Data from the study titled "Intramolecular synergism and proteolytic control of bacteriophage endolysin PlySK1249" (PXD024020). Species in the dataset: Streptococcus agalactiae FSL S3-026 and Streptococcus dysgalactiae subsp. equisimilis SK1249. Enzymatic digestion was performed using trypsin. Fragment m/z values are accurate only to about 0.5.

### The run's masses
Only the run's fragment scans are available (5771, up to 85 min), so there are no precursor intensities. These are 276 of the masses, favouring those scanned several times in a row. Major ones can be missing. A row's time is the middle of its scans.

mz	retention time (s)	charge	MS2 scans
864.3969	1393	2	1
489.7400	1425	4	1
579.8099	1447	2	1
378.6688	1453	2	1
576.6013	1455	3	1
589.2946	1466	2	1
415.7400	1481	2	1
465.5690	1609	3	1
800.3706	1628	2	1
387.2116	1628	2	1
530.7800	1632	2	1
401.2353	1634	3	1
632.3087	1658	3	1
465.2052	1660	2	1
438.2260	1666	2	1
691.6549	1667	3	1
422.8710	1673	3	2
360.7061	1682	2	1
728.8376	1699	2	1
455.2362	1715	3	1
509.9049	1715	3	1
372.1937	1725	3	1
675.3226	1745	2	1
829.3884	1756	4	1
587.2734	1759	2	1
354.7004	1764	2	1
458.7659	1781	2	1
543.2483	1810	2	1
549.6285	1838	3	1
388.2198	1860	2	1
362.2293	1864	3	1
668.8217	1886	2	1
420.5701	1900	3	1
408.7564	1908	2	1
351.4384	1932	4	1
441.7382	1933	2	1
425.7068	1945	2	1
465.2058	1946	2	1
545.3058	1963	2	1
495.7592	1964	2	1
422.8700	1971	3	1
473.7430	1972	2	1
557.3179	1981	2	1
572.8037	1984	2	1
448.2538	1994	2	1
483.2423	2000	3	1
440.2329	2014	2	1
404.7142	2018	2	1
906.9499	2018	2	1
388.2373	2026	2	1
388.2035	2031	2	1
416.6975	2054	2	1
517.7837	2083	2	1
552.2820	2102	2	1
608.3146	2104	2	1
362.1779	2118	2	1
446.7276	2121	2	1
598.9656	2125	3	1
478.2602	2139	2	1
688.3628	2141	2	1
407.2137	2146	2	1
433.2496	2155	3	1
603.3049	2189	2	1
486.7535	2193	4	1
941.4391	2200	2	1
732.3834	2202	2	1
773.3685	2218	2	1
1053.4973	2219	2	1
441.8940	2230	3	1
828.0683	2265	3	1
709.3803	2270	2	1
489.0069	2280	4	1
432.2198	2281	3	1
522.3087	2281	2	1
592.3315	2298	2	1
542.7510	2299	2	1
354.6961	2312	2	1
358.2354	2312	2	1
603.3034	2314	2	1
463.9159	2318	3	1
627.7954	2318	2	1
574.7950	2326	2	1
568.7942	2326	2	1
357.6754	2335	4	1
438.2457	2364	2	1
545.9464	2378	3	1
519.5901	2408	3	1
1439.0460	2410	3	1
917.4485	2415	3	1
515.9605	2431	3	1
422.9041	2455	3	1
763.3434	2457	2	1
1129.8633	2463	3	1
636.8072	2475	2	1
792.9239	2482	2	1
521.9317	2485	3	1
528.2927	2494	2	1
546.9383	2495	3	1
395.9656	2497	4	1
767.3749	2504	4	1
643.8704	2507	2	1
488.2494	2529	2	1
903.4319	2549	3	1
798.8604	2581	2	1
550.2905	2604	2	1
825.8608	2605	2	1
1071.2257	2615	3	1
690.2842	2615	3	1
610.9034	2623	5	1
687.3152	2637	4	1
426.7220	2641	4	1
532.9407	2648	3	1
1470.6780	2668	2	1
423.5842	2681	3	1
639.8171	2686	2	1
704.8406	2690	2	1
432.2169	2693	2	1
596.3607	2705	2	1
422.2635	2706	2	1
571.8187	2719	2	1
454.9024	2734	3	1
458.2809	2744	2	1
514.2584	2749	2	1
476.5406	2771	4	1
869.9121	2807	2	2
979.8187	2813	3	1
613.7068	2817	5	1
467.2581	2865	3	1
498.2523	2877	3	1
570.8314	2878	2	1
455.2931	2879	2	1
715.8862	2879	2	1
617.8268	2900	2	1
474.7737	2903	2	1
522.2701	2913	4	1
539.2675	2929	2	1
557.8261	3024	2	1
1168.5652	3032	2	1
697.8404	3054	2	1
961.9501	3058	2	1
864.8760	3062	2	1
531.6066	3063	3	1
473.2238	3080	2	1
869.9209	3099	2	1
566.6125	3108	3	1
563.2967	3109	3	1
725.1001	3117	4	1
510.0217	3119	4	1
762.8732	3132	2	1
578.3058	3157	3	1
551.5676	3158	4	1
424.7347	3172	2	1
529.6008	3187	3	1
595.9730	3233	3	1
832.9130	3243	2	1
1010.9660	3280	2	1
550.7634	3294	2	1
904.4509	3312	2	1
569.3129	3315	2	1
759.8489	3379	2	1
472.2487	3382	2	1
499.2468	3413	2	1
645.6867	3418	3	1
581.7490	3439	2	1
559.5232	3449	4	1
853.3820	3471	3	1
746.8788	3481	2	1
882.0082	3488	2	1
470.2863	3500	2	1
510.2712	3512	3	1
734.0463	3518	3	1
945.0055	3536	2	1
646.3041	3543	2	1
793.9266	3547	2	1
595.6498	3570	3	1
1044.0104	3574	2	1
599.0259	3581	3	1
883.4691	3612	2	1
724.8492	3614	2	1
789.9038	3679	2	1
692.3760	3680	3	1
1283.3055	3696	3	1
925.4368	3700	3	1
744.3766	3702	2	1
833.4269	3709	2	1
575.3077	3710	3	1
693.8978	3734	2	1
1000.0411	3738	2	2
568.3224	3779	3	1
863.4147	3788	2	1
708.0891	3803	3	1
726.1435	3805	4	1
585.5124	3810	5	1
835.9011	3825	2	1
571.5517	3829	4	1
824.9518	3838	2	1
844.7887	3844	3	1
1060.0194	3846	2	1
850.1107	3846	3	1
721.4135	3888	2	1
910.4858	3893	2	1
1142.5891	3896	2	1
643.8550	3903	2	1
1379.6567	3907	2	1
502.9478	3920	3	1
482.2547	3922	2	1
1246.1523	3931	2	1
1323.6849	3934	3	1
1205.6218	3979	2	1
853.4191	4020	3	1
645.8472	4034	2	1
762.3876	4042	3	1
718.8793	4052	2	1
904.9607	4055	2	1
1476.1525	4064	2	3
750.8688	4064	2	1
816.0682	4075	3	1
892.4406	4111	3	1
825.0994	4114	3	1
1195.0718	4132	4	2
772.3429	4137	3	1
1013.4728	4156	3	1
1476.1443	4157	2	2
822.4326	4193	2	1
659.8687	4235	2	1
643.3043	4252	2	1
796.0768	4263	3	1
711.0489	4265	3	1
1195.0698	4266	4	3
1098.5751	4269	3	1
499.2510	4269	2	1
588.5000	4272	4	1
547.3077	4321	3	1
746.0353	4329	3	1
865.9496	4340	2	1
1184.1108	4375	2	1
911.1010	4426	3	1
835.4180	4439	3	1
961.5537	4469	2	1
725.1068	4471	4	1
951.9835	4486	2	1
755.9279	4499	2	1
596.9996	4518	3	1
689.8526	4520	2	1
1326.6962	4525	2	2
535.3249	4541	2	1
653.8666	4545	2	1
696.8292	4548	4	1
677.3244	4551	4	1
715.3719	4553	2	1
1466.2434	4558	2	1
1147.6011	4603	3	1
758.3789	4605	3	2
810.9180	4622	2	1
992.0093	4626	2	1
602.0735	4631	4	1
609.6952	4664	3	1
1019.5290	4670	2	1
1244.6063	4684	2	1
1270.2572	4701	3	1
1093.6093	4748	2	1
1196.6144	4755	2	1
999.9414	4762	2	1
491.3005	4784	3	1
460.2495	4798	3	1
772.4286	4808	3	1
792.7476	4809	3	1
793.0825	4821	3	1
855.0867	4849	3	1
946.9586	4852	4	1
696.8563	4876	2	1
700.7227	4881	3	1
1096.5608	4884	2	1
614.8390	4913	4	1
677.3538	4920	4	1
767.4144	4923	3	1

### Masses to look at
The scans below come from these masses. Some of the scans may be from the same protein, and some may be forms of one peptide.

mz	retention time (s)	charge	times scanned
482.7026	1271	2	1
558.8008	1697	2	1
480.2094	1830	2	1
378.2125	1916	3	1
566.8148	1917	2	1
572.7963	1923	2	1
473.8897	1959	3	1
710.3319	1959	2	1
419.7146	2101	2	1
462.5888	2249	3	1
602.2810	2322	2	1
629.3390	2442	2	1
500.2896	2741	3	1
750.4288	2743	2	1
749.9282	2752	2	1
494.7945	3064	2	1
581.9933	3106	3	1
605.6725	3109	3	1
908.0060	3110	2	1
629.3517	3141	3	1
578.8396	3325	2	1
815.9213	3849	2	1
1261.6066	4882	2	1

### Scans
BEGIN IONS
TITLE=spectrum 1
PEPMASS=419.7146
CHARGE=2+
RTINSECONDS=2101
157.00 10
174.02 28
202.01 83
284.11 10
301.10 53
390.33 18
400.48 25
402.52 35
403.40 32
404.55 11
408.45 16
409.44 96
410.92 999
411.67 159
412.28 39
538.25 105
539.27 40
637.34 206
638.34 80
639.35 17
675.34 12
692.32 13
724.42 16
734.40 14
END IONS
Ions assigned:
- y4, 538.25
- y5, 637.34
- b2, 202.01
- b3, 301.10
- b6, 692.32
- b3-17, 284.11
- a2, 174.02
- p-18^2, 410.92
- p-17^2, 411.67
- y4 13C, 539.27
- y5 13C, 638.34
Candidates, best first:
* NSVDYIK: leaning
From: ABC transporter substrate-binding protein (WA04_08645, A0A837KYM0), if the peptide is right

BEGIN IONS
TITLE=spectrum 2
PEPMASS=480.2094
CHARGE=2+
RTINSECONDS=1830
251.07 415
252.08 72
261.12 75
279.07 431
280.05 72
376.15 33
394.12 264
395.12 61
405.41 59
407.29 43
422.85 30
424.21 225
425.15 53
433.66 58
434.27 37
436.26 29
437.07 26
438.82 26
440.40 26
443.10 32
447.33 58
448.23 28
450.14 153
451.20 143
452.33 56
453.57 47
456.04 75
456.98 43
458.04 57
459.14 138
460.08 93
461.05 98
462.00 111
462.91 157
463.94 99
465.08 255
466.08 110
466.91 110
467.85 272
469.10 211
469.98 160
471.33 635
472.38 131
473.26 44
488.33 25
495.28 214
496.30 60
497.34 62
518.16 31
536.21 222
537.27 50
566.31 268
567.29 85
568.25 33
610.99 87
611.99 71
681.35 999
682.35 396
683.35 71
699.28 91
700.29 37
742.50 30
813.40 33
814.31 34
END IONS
Ions assigned:
- y3, 424.21
- y4, 495.28
- y5, 566.31
- y6, 681.35
- b2, 279.07
- b3, 394.12
- b4, 465.08
- b5, 536.21
- b6, 699.28
- b7, 813.40
- b3-18, 376.15
- b5-18, 518.16
- a2, 251.07
- p-18^2, 471.33
- b3 13C, 395.12
- y3 13C, 425.15
- b4 13C, 466.08
- y4 13C, 496.30
- b5 13C, 537.27
- y5 13C, 567.29
- y6 13C, 682.35
- b6 13C, 700.29
Candidates, best first:
* DYDAAYNK: confident
From: ABC transporter substrate-binding protein (WA04_08645, A0A837KYM0)

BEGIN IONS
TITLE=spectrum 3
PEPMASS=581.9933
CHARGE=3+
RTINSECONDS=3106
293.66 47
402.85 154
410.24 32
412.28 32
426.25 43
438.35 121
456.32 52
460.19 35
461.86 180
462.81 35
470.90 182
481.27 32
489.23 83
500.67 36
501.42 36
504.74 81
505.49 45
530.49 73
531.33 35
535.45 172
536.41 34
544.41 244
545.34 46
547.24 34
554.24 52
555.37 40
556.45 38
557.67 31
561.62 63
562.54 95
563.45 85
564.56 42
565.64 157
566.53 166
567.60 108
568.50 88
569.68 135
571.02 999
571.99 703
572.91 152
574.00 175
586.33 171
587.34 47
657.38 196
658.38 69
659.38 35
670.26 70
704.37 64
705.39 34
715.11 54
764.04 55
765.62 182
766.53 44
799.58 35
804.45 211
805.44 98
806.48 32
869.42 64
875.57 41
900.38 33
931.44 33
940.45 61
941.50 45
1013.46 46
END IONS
Ions assigned:
- y5, 489.23
- y6, 586.33
- y7, 657.38
- y8, 804.45
- y8^2, 402.85
- y9, 875.57
- y9^2, 438.35
- y11^2, 530.49
- y15^2, 715.11
- y16^2, 765.62
- b5, 460.19
- b9, 869.42
- b10, 940.45
- b10^2, 470.90
- b11^2, 544.41
- b16^2, 764.04
- b17^2, 799.58
- b10-18^2, 461.86
- b11-18^2, 535.45
- b12-18^2, 571.02
- y6 13C, 587.34
- y7 13C, 658.38
- y8 13C, 805.44
- b10 13C, 941.50
Candidates, best first:
* VDTGSKPAIAFAPTGLAK: confident
From: ABC transporter substrate-binding protein (WA04_08645, A0A837KYM0)

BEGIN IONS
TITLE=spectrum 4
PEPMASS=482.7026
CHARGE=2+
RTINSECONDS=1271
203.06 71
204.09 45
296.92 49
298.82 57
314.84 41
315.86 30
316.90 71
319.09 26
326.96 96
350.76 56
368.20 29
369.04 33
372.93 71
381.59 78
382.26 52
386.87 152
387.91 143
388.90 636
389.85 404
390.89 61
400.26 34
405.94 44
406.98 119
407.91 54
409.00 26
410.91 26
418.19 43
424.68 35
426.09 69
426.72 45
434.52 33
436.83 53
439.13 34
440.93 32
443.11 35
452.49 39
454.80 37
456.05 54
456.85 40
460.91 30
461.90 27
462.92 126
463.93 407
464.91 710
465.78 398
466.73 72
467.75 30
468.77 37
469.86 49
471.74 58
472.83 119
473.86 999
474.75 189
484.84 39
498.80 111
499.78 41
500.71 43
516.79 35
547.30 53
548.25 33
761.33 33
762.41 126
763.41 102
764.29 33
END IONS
Ions assigned:
- y3, 319.09
- y5, 547.30
- y7, 762.41
- b2, 203.06
- b4, 418.19
- b7, 761.33
- p-18^2, 473.86
Candidates, best first:
* SDSQNNDGK: fairly confident
From: ABC transporter substrate-binding protein (WA04_08645, A0A837KYM0)

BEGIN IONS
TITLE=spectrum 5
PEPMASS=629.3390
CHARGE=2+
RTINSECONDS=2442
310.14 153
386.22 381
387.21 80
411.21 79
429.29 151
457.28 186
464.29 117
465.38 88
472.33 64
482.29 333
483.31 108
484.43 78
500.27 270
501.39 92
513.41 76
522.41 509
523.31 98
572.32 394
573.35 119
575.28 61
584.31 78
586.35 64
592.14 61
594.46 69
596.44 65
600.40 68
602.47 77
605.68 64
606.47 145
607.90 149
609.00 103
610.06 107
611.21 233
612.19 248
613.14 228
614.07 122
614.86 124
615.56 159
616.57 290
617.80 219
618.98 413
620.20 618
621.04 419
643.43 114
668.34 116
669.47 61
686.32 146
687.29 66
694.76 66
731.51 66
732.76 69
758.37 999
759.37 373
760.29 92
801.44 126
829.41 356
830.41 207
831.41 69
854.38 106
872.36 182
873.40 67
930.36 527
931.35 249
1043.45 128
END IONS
Ions assigned:
- y4, 386.22
- y5, 457.28
- y6, 572.32
- y7, 643.43
- y8, 758.37
- y9, 829.41
- y10, 930.36
- y11, 1043.45
- y11^2, 522.41
- b4, 429.29
- b5, 500.27
- b7, 686.32
- b8, 801.44
- b9, 872.36
- y11-18^2, 513.41
- b3-18, 310.14
- b4-18, 411.21
- b5-18, 482.29
- b7-18, 668.34
- b9-18, 854.38
- a5, 472.33
- p-18^2, 620.20
- y4 13C, 387.21
- b5-18 13C, 483.31
- b5 13C, 501.39
- y6 13C, 573.35
- b7-18 13C, 669.47
- b7 13C, 687.29
- y8 13C, 759.37
- y9 13C, 830.41
- b9 13C, 873.40
- y10 13C, 931.35
Candidates, best first:
* LTITADADAPAAK: confident
From: ABC transporter substrate-binding protein (WA04_08645, A0A837KYM0)

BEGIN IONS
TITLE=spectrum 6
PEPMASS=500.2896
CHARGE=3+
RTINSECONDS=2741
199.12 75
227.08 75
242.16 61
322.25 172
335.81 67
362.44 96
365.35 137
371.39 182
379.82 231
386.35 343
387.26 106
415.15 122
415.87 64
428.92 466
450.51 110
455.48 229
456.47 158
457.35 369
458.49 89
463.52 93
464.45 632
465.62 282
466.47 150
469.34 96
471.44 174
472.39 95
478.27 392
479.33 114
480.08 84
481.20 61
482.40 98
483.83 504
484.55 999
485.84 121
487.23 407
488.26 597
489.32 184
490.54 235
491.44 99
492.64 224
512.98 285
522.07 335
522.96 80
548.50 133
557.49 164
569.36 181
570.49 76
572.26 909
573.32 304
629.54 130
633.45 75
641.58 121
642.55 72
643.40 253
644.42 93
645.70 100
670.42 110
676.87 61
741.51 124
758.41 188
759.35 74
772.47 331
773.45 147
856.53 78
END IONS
Against scan 5, this peptide measures about 241.18 Da heavier. Shared peaks include scan 5's y4, y5, y6, y7 and y8. Shifted by that mass: scan 5's b4 to 670.42 (b6 here), b5 to 741.51 (b7 here).
Ions assigned:
- y4, 386.35
- y5, 457.35
- y6, 572.26
- y7, 643.40
- y7^2, 322.25
- y8, 758.41
- y8^2, 379.82
- y9^2, 415.15
- y13^2, 629.54
- b2, 242.16
- b5, 569.36
- b6, 670.42
- b6^2, 335.81
- b7, 741.51
- b8, 856.53
- b8^2, 428.92
- b9^2, 464.45
- b10^2, 522.07
- b11^2, 557.49
- b13^2, 641.58
- b14^2, 676.87
- b7-18^2, 362.44
- b9-18^2, 455.48
- b10-18^2, 512.98
- b11-18^2, 548.50
- y4 13C, 387.26
- y5 13C, 458.49
- b5 13C, 570.49
- y6 13C, 573.32
- y7 13C, 644.42
- y8 13C, 759.35
Candidates, best first:
* LKLTITADADAPAAK: confident
From: ABC transporter substrate-binding protein (WA04_08645, A0A837KYM0)

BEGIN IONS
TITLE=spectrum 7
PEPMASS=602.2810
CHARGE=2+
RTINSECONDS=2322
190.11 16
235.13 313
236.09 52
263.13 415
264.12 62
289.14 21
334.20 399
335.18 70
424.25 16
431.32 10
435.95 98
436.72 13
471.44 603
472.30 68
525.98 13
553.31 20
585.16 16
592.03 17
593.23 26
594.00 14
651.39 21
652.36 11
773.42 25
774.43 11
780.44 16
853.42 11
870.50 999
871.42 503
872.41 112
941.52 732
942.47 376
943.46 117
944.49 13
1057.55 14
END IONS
Ions assigned:
- y3, 424.25
- y4, 553.31
- y6, 773.42
- y7, 870.50
- y7^2, 435.95
- y8, 941.52
- y8^2, 471.44
- b2, 263.13
- b3, 334.20
- b4, 431.32
- b6, 651.39
- b7, 780.44
- b9, 1057.55
- a2, 235.13
- p-18^2, 593.23
- b6 13C, 652.36
- y6 13C, 774.43
- y7 13C, 871.42
- y8 13C, 942.47
Candidates, best first:
* YVAPGYEYNK: fairly confident
From: ABC transporter substrate-binding protein (WA04_08645, A0A837KYM0)

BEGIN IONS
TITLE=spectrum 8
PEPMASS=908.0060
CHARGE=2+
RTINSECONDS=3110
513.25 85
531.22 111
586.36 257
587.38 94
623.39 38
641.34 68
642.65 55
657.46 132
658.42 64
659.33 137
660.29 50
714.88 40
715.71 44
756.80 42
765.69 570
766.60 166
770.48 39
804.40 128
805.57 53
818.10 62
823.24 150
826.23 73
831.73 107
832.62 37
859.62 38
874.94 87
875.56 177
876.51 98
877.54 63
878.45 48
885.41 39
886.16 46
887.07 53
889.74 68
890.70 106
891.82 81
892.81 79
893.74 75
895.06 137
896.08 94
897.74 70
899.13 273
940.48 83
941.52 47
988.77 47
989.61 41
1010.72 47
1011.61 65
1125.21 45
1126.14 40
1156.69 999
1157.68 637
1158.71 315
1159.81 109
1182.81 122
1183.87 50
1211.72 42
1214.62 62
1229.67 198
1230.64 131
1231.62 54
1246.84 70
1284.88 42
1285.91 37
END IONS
Against scan 3, the neutral mass is about 71.04 Da heavier. Recurring here: scan 3's y6, y7, y8, y9 and y16^2. Shifted by that mass: scan 3's b5 to 531.22 (b6 here), b9 to 940.48 (b10 here), b10 to 1011.61 (b11 here).
Ions assigned:
- y6, 586.36
- y7, 657.46
- y8, 804.40
- y9, 875.56
- y12, 1156.69
- y13, 1284.88
- y16^2, 765.69
- y17^2, 823.24
- b6, 531.22
- b7, 659.33
- b10, 940.48
- b11, 1011.61
- b13, 1229.67
- b6-18, 513.25
- b7-18, 641.34
- b13-18, 1211.72
- p-18^2, 899.13
- y6 13C, 587.38
- y7 13C, 658.42
- b7 13C, 660.29
- y8 13C, 805.57
- y9 13C, 876.51
- b10 13C, 941.52
- y12 13C, 1157.68
- b13 13C, 1230.64
- y13 13C, 1285.91
Candidates, best first:
* AVDTGSKPAIAFAPTGLAK: confident
From: ABC transporter substrate-binding protein (WA04_08645, A0A837KYM0)

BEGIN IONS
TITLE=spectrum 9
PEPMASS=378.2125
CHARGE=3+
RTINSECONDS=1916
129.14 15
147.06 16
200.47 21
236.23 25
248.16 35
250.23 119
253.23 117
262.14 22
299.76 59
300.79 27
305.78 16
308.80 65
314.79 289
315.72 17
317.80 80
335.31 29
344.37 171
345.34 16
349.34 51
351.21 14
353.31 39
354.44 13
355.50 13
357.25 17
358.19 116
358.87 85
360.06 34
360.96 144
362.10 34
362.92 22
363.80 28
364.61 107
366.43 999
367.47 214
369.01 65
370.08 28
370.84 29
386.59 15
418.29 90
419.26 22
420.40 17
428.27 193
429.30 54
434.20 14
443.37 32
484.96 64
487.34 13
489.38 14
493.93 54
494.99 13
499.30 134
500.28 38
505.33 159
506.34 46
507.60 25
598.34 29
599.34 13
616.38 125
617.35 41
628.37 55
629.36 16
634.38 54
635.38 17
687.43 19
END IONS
Ions assigned:
- y2, 248.16
- y4, 418.29
- y5, 505.33
- y5^2, 253.23
- y6, 634.38
- y6^2, 317.80
- y7^2, 353.31
- b4, 428.27
- b5, 499.30
- b5^2, 250.23
- b6, 628.37
- b6^2, 314.79
- b7^2, 358.19
- b9^2, 443.37
- y6-18, 616.38
- y4 13C, 419.26
- b5 13C, 500.28
- y5 13C, 506.34
- b6 13C, 629.36
- y6 13C, 635.38
Candidates, best first:
* KEGLAESGLTK: confident
From: ABC transporter substrate-binding protein (WA04_08645, A0A837KYM0)

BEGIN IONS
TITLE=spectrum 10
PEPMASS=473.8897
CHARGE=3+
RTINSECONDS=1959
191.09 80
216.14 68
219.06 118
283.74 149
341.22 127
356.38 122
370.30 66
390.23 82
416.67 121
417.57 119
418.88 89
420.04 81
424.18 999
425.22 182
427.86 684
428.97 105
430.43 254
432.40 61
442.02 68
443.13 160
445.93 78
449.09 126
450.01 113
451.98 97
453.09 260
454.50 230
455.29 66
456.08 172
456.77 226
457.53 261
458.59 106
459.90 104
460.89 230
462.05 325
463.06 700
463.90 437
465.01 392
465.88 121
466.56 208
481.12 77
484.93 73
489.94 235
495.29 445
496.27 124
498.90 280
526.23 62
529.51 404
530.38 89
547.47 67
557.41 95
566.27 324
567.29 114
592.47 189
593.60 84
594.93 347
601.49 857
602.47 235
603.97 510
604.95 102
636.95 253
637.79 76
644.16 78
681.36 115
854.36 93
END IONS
Compared with scan 2, the neutral mass is about 460.24 Da heavier. Shared peaks include scan 2's y3, y4, y5 and y6. Moved by the same mass: that scan's b3 to 854.36 (b7 here).
Ions assigned:
- y3, 424.18
- y4, 495.29
- y5, 566.27
- y5^2, 283.74
- y6, 681.36
- y6^2, 341.22
- y10^2, 601.49
- y11^2, 636.95
- b2, 219.06
- b6^2, 370.30
- b7, 854.36
- b7^2, 427.86
- b8^2, 463.06
- b9^2, 498.90
- b4-18, 443.13
- a2, 191.09
- y3 13C, 425.22
- y4 13C, 496.27
- y5 13C, 567.29
Candidates, best first:
* FANKDYDAAYNK: confident
From: ABC transporter substrate-binding protein (WA04_08645, A0A837KYM0)

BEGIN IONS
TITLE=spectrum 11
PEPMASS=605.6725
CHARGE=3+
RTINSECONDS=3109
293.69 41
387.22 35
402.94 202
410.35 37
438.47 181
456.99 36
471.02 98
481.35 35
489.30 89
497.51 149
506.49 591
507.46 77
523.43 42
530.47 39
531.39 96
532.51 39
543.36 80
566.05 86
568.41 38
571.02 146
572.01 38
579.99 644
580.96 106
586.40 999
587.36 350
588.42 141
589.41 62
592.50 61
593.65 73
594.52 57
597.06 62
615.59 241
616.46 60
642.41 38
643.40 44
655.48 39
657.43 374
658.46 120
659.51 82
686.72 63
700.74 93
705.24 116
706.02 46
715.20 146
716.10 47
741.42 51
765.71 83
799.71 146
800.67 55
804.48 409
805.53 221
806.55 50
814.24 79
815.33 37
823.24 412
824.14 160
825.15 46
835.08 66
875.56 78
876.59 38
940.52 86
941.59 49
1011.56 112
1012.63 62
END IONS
The same neutral mass as scan 8, in a different charge state and at about the same time. The peaks in common include scan 8's b10, b11, y6, y7, y8, y9, y16^2 and y17^2.
Ions assigned:
- y5, 489.30
- y6, 586.40
- y6^2, 293.69
- y7, 657.43
- y8, 804.48
- y8^2, 402.94
- y9, 875.56
- y9^2, 438.47
- y11^2, 530.47
- y15^2, 715.20
- y16^2, 765.71
- y17^2, 823.24
- b4, 387.22
- b6, 531.39
- b10, 940.52
- b10^2, 471.02
- b11, 1011.56
- b11^2, 506.49
- b12^2, 579.99
- b13^2, 615.59
- b17^2, 799.71
- b18^2, 835.08
- y6-18, 568.41
- b11-18^2, 497.51
- b12-18^2, 571.02
- b6 13C, 532.51
- y6 13C, 587.36
- y7 13C, 658.46
- y8 13C, 805.53
- y9 13C, 876.59
- b10 13C, 941.59
- b11 13C, 1012.63
Candidates, best first:
* AVDTGSKPAIAFAPTGLAK: confident
From: ABC transporter substrate-binding protein (WA04_08645, A0A837KYM0)

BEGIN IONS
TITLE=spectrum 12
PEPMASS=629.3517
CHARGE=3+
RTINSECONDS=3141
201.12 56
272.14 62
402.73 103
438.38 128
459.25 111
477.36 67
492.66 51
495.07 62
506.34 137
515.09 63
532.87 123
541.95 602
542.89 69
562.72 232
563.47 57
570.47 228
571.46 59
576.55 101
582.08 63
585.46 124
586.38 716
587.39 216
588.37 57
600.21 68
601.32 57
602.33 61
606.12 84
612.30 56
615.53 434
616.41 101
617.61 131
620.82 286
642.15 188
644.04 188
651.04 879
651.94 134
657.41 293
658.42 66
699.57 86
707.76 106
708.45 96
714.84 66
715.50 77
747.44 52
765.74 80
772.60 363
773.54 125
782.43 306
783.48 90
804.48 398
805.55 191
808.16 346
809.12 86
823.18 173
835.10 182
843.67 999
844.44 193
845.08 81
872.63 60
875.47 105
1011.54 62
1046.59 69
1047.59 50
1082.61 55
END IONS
Relative to scan 8, this peptide measures about 71.04 Da heavier. Recurring here: scan 8's y6, y7, y8, y9, y16^2 and y17^2. Shifted by that mass: scan 8's b6 to 602.33 (b7 here), b10 to 1011.54 (b11 here), b11 to 1082.61 (b12 here).
Ions assigned:
- y6, 586.38
- y7, 657.41
- y8, 804.48
- y8^2, 402.73
- y9, 875.47
- y9^2, 438.38
- y10^2, 495.07
- y15^2, 714.84
- y16^2, 765.74
- y17^2, 823.18
- y18^2, 872.63
- b6, 515.09
- b7, 602.33
- b11, 1011.54
- b11^2, 506.34
- b12, 1082.61
- b12^2, 541.95
- b13^2, 615.53
- b14^2, 651.04
- b15^2, 699.57
- b18^2, 835.10
- y2-17, 201.12
- b12-18^2, 532.87
- y6 13C, 587.39
- y7 13C, 658.42
- y8 13C, 805.55
Candidates, best first:
* AAVDTGSKPAIAFAPTGLAK: confident
From: ABC transporter substrate-binding protein (WA04_08645, A0A837KYM0)

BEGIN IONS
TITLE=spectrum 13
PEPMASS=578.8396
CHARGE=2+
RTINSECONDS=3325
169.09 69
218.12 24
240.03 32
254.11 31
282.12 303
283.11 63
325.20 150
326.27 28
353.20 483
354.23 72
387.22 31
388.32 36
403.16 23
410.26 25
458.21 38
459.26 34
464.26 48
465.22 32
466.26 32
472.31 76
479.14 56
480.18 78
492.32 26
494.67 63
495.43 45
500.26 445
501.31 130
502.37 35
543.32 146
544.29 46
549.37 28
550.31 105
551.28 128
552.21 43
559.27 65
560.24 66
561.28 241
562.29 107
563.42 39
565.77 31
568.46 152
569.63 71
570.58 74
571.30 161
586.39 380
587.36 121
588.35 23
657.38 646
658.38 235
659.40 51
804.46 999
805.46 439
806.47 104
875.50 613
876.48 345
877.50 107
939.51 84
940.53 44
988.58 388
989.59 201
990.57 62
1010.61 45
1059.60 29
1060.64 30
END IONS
Against scan 3, this peptide measures about 587.29 Da lighter. Shared peaks include scan 3's y6, y7, y8 and y9. Shifted by that mass: that scan's b9 to 282.12 (b3 here), b10 to 353.20 (b4 here).
Ions assigned:
- y2, 218.12
- y4, 388.32
- y6, 586.39
- y7, 657.38
- y8, 804.46
- y9, 875.50
- y10, 988.58
- y11, 1059.60
- b2, 169.09
- b3, 282.12
- b4, 353.20
- b5, 500.26
- b6, 571.30
- b10, 939.51
- b11, 1010.61
- a3, 254.11
- a4, 325.20
- a6, 543.32
- b4 13C, 354.23
- b5 13C, 501.31
- y6 13C, 587.36
- y7 13C, 658.38
- y8 13C, 805.46
- y9 13C, 876.48
- b10 13C, 940.53
- y10 13C, 989.59
Candidates, best first:
* PAIAFAPTGLAK: confident
From: ABC transporter substrate-binding protein (WA04_08645, A0A837KYM0)

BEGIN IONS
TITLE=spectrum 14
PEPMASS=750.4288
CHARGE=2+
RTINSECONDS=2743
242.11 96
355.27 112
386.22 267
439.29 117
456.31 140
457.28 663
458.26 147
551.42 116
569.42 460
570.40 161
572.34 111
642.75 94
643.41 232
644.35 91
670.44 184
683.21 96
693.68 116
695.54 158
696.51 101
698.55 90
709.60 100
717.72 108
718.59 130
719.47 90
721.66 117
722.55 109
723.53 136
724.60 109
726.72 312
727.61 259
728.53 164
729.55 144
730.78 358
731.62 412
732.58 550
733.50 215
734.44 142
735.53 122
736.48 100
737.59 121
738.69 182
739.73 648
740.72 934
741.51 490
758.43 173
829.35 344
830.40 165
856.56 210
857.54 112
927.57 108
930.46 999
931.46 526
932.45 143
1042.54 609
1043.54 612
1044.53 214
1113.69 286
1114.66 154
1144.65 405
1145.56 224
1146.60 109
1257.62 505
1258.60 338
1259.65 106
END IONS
Ions assigned:
- y4, 386.22
- y5, 457.28
- y6, 572.34
- y7, 643.41
- y8, 758.43
- y9, 829.35
- y10, 930.46
- y11, 1043.54
- y12, 1144.65
- y13, 1257.62
- y14^2, 693.68
- b2, 242.11
- b3, 355.27
- b4, 456.31
- b5, 569.42
- b6, 670.44
- b8, 856.56
- b9, 927.57
- b10, 1042.54
- b11, 1113.69
- b5-18, 551.42
- b7-18, 723.53
- b4-17 or y5-18, 439.29
- p-18^2, 740.72
- y5 13C, 458.26
- b5 13C, 570.40
- y7 13C, 644.35
- y9 13C, 830.40
- b8 13C, 857.54
- y10 13C, 931.46
- y11 13C, 1044.53
- b11 13C, 1114.66
- y12 13C, 1145.56
- y13 13C, 1258.60
Candidates, best first:
* LKLTITADADAPAAK at M+1: confident
From: ABC transporter substrate-binding protein (WA04_08645, A0A837KYM0)

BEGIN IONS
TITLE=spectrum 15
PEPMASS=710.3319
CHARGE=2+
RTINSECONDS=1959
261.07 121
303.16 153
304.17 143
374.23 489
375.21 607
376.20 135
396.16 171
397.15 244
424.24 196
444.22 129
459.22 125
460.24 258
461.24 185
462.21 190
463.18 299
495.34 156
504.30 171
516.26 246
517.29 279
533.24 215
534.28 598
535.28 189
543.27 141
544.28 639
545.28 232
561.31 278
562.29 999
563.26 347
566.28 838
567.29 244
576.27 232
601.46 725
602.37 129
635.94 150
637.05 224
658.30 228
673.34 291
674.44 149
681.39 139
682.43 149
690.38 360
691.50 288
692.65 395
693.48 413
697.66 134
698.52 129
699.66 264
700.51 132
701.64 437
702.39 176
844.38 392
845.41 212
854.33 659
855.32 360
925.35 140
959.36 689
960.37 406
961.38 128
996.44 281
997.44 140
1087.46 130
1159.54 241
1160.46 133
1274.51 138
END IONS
Same neutral mass as scan 10, at another charge and at about the same time. Recurring here: that scan's b7, y3, y4, y5, y6 and y10^2.
Ions assigned:
- y2, 261.07
- y3, 424.24
- y4, 495.34
- y5, 566.28
- y6, 681.39
- y7, 844.38
- y8, 959.36
- y9, 1087.46
- y9^2, 544.28
- y10^2, 601.46
- b4, 461.24
- b5, 576.27
- b7, 854.33
- b8, 925.35
- b9, 996.44
- b10, 1159.54
- b4-17, 444.22
- p-18^2, 701.64
- y5 13C, 567.29
- y7 13C, 845.41
- b7 13C, 855.32
- y8 13C, 960.37
- b9 13C, 997.44
- b10 13C, 1160.46
Candidates, best first:
* FANKDYDAAYNK: confident
From: ABC transporter substrate-binding protein (WA04_08645, A0A837KYM0)

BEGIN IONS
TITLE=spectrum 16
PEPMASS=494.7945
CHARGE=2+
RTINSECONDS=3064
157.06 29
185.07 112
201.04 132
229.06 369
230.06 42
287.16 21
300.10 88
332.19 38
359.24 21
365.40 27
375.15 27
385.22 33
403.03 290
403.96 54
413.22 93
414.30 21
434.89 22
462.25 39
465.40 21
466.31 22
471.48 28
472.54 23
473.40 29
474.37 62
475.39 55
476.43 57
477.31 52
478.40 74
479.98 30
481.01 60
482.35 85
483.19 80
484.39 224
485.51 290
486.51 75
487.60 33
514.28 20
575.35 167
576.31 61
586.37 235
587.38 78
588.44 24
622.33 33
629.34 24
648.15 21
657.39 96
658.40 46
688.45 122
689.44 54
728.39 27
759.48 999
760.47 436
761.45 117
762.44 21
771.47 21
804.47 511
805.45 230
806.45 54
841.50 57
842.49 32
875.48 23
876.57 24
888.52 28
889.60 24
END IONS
Relative to scan 13, this peptide measures about 168.09 Da lighter. The peaks in common include that scan's y6, y7, y8 and y9. Shifted by that mass: that scan's b4 to 185.07 (b2 here), b5 to 332.19 (b3 here), b10 to 771.47 (b8 here), b11 to 842.49 (b9 here).
Ions assigned:
- y6, 586.37
- y7, 657.39
- y8, 804.47
- y8^2, 403.03
- y9, 875.48
- b2, 185.07
- b3, 332.19
- b8, 771.47
- b9, 842.49
- y2-17, 201.04
- b4-18, 385.22
- b5-18, 482.35
- a2, 157.06
- a4, 375.15
- y6 13C, 587.38
- y8 13C, 805.45
Candidates, best first:
* IAFAPTGLAK: confident
From: ABC transporter substrate-binding protein (WA04_08645, A0A837KYM0)

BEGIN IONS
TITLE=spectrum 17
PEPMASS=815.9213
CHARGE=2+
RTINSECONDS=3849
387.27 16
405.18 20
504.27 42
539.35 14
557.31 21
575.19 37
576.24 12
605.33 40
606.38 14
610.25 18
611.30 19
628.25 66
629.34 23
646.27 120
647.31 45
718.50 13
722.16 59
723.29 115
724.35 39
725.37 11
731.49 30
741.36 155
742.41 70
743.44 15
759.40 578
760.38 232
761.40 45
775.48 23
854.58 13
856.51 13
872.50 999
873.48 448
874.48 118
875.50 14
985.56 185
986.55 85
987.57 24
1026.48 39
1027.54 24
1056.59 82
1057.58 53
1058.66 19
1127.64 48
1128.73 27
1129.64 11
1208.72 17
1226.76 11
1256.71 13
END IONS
Ions assigned:
- y3, 405.18
- y5, 605.33
- y7, 775.48
- y8, 872.50
- y9, 985.56
- y10, 1056.59
- y13^2, 722.16
- b5, 575.19
- b6, 646.27
- b7, 759.40
- b10, 1026.48
- b5-18, 557.31
- b6-18, 628.25
- b7-18, 741.36
- b5 13C, 576.24
- y5 13C, 606.38
- b6-18 13C, 629.34
- b6 13C, 647.31
- b7-18 13C, 742.41
- b7 13C, 760.38
- y8 13C, 873.48
- y9 13C, 986.55
- b10 13C, 1027.54
- y10 13C, 1057.58
Candidates, best first:
* STWEAALPGLTVEEK: confident
From: ABC transporter substrate-binding protein (WA04_08645, A0A837KYM0)

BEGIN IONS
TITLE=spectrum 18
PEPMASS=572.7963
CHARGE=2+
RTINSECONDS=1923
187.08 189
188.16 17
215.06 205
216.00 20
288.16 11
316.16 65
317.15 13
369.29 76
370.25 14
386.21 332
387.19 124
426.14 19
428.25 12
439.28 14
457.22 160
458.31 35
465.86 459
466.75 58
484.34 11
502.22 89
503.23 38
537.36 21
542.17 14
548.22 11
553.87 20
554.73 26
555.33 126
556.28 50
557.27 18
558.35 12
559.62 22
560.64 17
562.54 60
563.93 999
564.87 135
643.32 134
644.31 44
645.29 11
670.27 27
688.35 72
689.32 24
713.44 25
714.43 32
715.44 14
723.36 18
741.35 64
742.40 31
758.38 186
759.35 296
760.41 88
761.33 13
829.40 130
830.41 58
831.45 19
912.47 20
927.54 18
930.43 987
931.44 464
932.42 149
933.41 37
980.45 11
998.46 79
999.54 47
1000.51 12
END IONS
Against scan 5, this peptide measures about 113.09 Da lighter. The peaks in common include that scan's y4, y5, y7, y8, y9 and y10. Shifted by that mass, divided by the ion's charge: that scan's b4 to 316.16 (b3 here), b5 to 387.19 (b4 here), b8 to 688.35 (b7 here), b9 to 759.35 (b8 here), y11^2 to 465.86 (y10^2 here).
Ions assigned:
- y4, 386.21
- y5, 457.22
- y7, 643.32
- y8, 758.38
- y9, 829.40
- y10, 930.43
- y10^2, 465.86
- b2, 215.06
- b3, 316.16
- b4, 387.19
- b5, 502.22
- b7, 688.35
- b8, 759.35
- b11, 998.46
- b7-18, 670.27
- a2, 187.08
- b6-18 or y6-17, 555.33
- p-18^2, 563.93
- y5 13C, 458.31
- b5 13C, 503.23
- y7 13C, 644.31
- b7 13C, 689.32
- b8 13C, 760.41
- y9 13C, 830.41
- y10 13C, 931.44
- b11 13C, 999.54
Candidates, best first:
* TITADADAPAAK: confident
From: ABC transporter substrate-binding protein (WA04_08645, A0A837KYM0)

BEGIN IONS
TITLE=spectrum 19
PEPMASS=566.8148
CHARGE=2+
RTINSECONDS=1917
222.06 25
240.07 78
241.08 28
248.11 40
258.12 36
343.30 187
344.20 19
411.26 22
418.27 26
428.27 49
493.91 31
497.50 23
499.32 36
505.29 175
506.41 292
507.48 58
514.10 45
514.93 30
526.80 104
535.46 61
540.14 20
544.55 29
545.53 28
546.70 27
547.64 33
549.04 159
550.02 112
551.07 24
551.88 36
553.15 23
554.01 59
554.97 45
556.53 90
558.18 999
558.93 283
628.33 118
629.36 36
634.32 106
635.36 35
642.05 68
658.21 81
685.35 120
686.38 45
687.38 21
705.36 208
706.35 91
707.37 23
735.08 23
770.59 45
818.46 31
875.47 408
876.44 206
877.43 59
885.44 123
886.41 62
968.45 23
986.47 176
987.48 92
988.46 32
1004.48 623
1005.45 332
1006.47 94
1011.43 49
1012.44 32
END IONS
Same neutral mass as scan 9, at another charge and at about the same time. Recurring here: scan 9's b4, b5, b6, y2, y4, y5 and y6.
Ions assigned:
- y2, 248.11
- y4, 418.27
- y5, 505.29
- y6, 634.32
- y7, 705.36
- y8, 818.46
- y9, 875.47
- y10, 1004.48
- b2, 258.12
- b4, 428.27
- b5, 499.32
- b6, 628.33
- b9, 885.44
- b10, 986.47
- y3-18, 343.30
- b2-18, 240.07
- b4-17, 411.26
- b10-18, 968.45
- p-18^2, 558.18
- b6 13C, 629.36
- y6 13C, 635.36
- y7 13C, 706.35
- y9 13C, 876.44
- b9 13C, 886.41
- y10 13C, 1005.45
Candidates, best first:
* KEGLAESGLTK: confident
From: ABC transporter substrate-binding protein (WA04_08645, A0A837KYM0)

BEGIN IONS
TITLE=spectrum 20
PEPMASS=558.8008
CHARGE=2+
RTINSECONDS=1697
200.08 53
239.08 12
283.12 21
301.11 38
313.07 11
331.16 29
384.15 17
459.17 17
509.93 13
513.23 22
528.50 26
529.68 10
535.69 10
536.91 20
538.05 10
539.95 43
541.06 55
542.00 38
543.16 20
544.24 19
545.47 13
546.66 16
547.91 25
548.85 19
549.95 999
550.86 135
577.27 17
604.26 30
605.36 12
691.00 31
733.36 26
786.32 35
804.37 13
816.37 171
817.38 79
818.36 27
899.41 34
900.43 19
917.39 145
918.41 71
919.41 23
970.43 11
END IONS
Ions assigned:
- y3, 331.16
- y6, 604.26
- y8, 816.37
- y9, 917.39
- b3, 301.11
- b5, 513.23
- b8, 786.32
- b10, 970.43
- b3-18, 283.12
- p-18^2, 549.95
- y6 13C, 605.36
- y8 13C, 817.38
- y9 13C, 918.41
Candidates, best first:
* AKTPDGTDLAK: confident
From: ABC transporter substrate-binding protein (WA04_08645, A0A837KYM0)

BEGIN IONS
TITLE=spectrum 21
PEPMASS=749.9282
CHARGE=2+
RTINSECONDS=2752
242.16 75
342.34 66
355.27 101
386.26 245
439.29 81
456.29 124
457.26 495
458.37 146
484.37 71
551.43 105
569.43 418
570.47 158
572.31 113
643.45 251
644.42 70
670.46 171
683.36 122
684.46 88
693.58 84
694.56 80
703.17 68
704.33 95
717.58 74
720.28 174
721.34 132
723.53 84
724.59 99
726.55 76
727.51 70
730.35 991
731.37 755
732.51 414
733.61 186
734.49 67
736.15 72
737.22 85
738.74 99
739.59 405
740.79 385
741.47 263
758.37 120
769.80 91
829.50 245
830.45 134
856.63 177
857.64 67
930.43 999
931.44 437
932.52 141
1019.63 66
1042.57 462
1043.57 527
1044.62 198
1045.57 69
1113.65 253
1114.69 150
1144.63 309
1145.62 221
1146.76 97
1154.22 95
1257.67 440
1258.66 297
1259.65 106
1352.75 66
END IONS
The same neutral mass as scan 6, in a different charge state and at about the same time. Shared peaks include scan 6's b5, b6, b8, y4, y5, y6, y7 and y8.
Ions assigned:
- y4, 386.26
- y5, 457.26
- y6, 572.31
- y7, 643.45
- y8, 758.37
- y9, 829.50
- y10, 930.43
- y11, 1043.57
- y12, 1144.63
- y13, 1257.67
- y14^2, 693.58
- b2, 242.16
- b3, 355.27
- b4, 456.29
- b5, 569.43
- b6, 670.46
- b8, 856.63
- b10, 1042.57
- b11, 1113.65
- b14, 1352.75
- b5-18, 551.43
- b7-18, 723.53
- b4-17 or y5-18, 439.29
- y5 13C, 458.37
- b5 13C, 570.47
- y7 13C, 644.42
- y9 13C, 830.45
- b8 13C, 857.64
- y10 13C, 931.44
- y11 13C, 1044.62
- b11 13C, 1114.69
- y12 13C, 1145.62
- y13 13C, 1258.66
Candidates, best first:
* LKLTITADADAPAAK: confident
From: ABC transporter substrate-binding protein (WA04_08645, A0A837KYM0)

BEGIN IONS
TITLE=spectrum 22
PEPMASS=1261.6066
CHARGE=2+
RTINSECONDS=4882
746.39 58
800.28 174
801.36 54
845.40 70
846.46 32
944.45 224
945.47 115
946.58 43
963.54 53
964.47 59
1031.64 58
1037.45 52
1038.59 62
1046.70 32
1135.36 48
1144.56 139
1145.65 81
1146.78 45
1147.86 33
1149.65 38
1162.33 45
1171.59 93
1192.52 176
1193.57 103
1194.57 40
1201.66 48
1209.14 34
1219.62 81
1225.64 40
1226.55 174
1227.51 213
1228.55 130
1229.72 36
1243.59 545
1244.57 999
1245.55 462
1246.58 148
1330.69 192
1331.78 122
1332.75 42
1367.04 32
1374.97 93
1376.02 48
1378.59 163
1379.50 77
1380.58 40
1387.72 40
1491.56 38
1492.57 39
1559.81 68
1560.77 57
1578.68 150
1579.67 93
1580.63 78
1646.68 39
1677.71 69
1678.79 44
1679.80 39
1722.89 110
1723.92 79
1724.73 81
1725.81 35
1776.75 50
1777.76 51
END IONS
Ions assigned:
- y7, 800.28
- y8, 963.54
- y10, 1135.36
- y11, 1192.52
- y12, 1378.59
- y13, 1491.56
- y14, 1578.68
- y15, 1677.71
- y16, 1776.75
- b6, 746.39
- b7, 845.40
- b8, 944.45
- b9, 1031.64
- b10, 1144.56
- b11, 1330.69
- b12, 1387.72
- b14, 1559.81
- b15, 1722.89
- y7 13C, 801.36
- b7 13C, 846.46
- b8 13C, 945.47
- b10 13C, 1145.65
- y11 13C, 1193.57
- b11 13C, 1331.78
- y12 13C, 1379.50
- y13 13C, 1492.57
- y14 13C, 1579.67
- y15 13C, 1678.79
- b15 13C, 1723.92
- y16 13C, 1777.76
Candidates, best first:
* KQNFDIVVSLWGGDYPEGSTFY: fairly confident
From: ABC transporter substrate-binding protein (WA04_08645, A0A837KYM0)

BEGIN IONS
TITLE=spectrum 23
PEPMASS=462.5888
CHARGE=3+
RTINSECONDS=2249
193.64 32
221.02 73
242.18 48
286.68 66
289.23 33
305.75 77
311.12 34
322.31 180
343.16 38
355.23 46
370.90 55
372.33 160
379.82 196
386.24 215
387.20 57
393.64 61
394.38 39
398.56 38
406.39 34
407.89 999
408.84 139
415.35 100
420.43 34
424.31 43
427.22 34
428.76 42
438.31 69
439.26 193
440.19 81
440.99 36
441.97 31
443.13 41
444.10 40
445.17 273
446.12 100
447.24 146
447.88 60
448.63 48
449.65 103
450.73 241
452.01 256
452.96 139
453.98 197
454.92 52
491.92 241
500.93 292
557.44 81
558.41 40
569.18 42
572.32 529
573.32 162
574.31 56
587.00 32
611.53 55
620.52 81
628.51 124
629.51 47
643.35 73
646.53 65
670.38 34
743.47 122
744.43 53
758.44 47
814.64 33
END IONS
Relative to scan 21, the neutral mass is about 113.10 Da lighter. Shared peaks include scan 21's y4, y6, y7 and y8. Shifted by that mass: that scan's b3 to 242.18 (b2 here), b6 to 557.44 (b5 here), b8 to 743.47 (b7 here).
Ions assigned:
- y3, 289.23
- y4, 386.24
- y6, 572.32
- y7, 643.35
- y7^2, 322.31
- y8, 758.44
- y8^2, 379.82
- y9^2, 415.35
- b2, 242.18
- b5, 557.44
- b6, 628.51
- b7, 743.47
- b7^2, 372.33
- b8, 814.64
- b8^2, 407.89
- b10^2, 500.93
- b4-18, 438.31
- b10-18^2, 491.92
- y5-18 or b4-17, 439.26
- b13^2 or y13-18^2, 620.52
- y4 13C, 387.20
- b5 13C, 558.41
- y6 13C, 573.32
- b7 13C, 744.43
Candidates, best first:
* KLTITADADAPAAK: fairly confident
From: ABC transporter substrate-binding protein (WA04_08645, A0A837KYM0)

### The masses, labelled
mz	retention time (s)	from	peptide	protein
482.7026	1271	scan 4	SDSQNNDGK	ABC transporter substrate-binding protein (A0A837KYM0)
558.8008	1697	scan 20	AKTPDGTDLAK	ABC transporter substrate-binding protein (A0A837KYM0)
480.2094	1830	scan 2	DYDAAYNK	ABC transporter substrate-binding protein (A0A837KYM0)
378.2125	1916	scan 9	KEGLAESGLTK	ABC transporter substrate-binding protein (A0A837KYM0)
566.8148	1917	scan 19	KEGLAESGLTK	ABC transporter substrate-binding protein (A0A837KYM0)
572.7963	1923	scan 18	TITADADAPAAK	ABC transporter substrate-binding protein (A0A837KYM0)
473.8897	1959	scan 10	FANKDYDAAYNK	ABC transporter substrate-binding protein (A0A837KYM0)
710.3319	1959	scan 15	FANKDYDAAYNK	ABC transporter substrate-binding protein (A0A837KYM0)
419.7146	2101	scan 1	NSVDYIK (uncertain)	ABC transporter substrate-binding protein (A0A837KYM0), if the peptide is right
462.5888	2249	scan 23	KLTITADADAPAAK	ABC transporter substrate-binding protein (A0A837KYM0)
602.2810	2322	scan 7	YVAPGYEYNK	ABC transporter substrate-binding protein (A0A837KYM0)
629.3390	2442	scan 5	LTITADADAPAAK	ABC transporter substrate-binding protein (A0A837KYM0)
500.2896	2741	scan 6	LKLTITADADAPAAK	ABC transporter substrate-binding protein (A0A837KYM0)
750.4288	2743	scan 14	LKLTITADADAPAAK at M+1	ABC transporter substrate-binding protein (A0A837KYM0)
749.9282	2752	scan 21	LKLTITADADAPAAK	ABC transporter substrate-binding protein (A0A837KYM0)
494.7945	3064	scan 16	IAFAPTGLAK	ABC transporter substrate-binding protein (A0A837KYM0)
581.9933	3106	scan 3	VDTGSKPAIAFAPTGLAK	ABC transporter substrate-binding protein (A0A837KYM0)
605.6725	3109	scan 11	AVDTGSKPAIAFAPTGLAK	ABC transporter substrate-binding protein (A0A837KYM0)
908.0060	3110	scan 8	AVDTGSKPAIAFAPTGLAK	ABC transporter substrate-binding protein (A0A837KYM0)
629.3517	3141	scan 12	AAVDTGSKPAIAFAPTGLAK	ABC transporter substrate-binding protein (A0A837KYM0)
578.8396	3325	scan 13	PAIAFAPTGLAK	ABC transporter substrate-binding protein (A0A837KYM0)
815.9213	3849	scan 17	STWEAALPGLTVEEK	ABC transporter substrate-binding protein (A0A837KYM0)
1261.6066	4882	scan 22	KQNFDIVVSLWGGDYPEGSTFY	ABC transporter substrate-binding protein (A0A837KYM0)

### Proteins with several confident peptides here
- Scans 2, 3, 4, 5, 6, 7, 8, 9, 10, 11, 12, 13, 14, 15, 16, 17, 18, 19, 20, 21, 22 and 23: 17 peptides of ABC transporter substrate-binding protein (WA04_08645, A0A837KYM0). These scans cover residues 334-372, 380-405, 413-427, 440-461 and 466-486 of its 551 residues. Scan 1 may belong here too.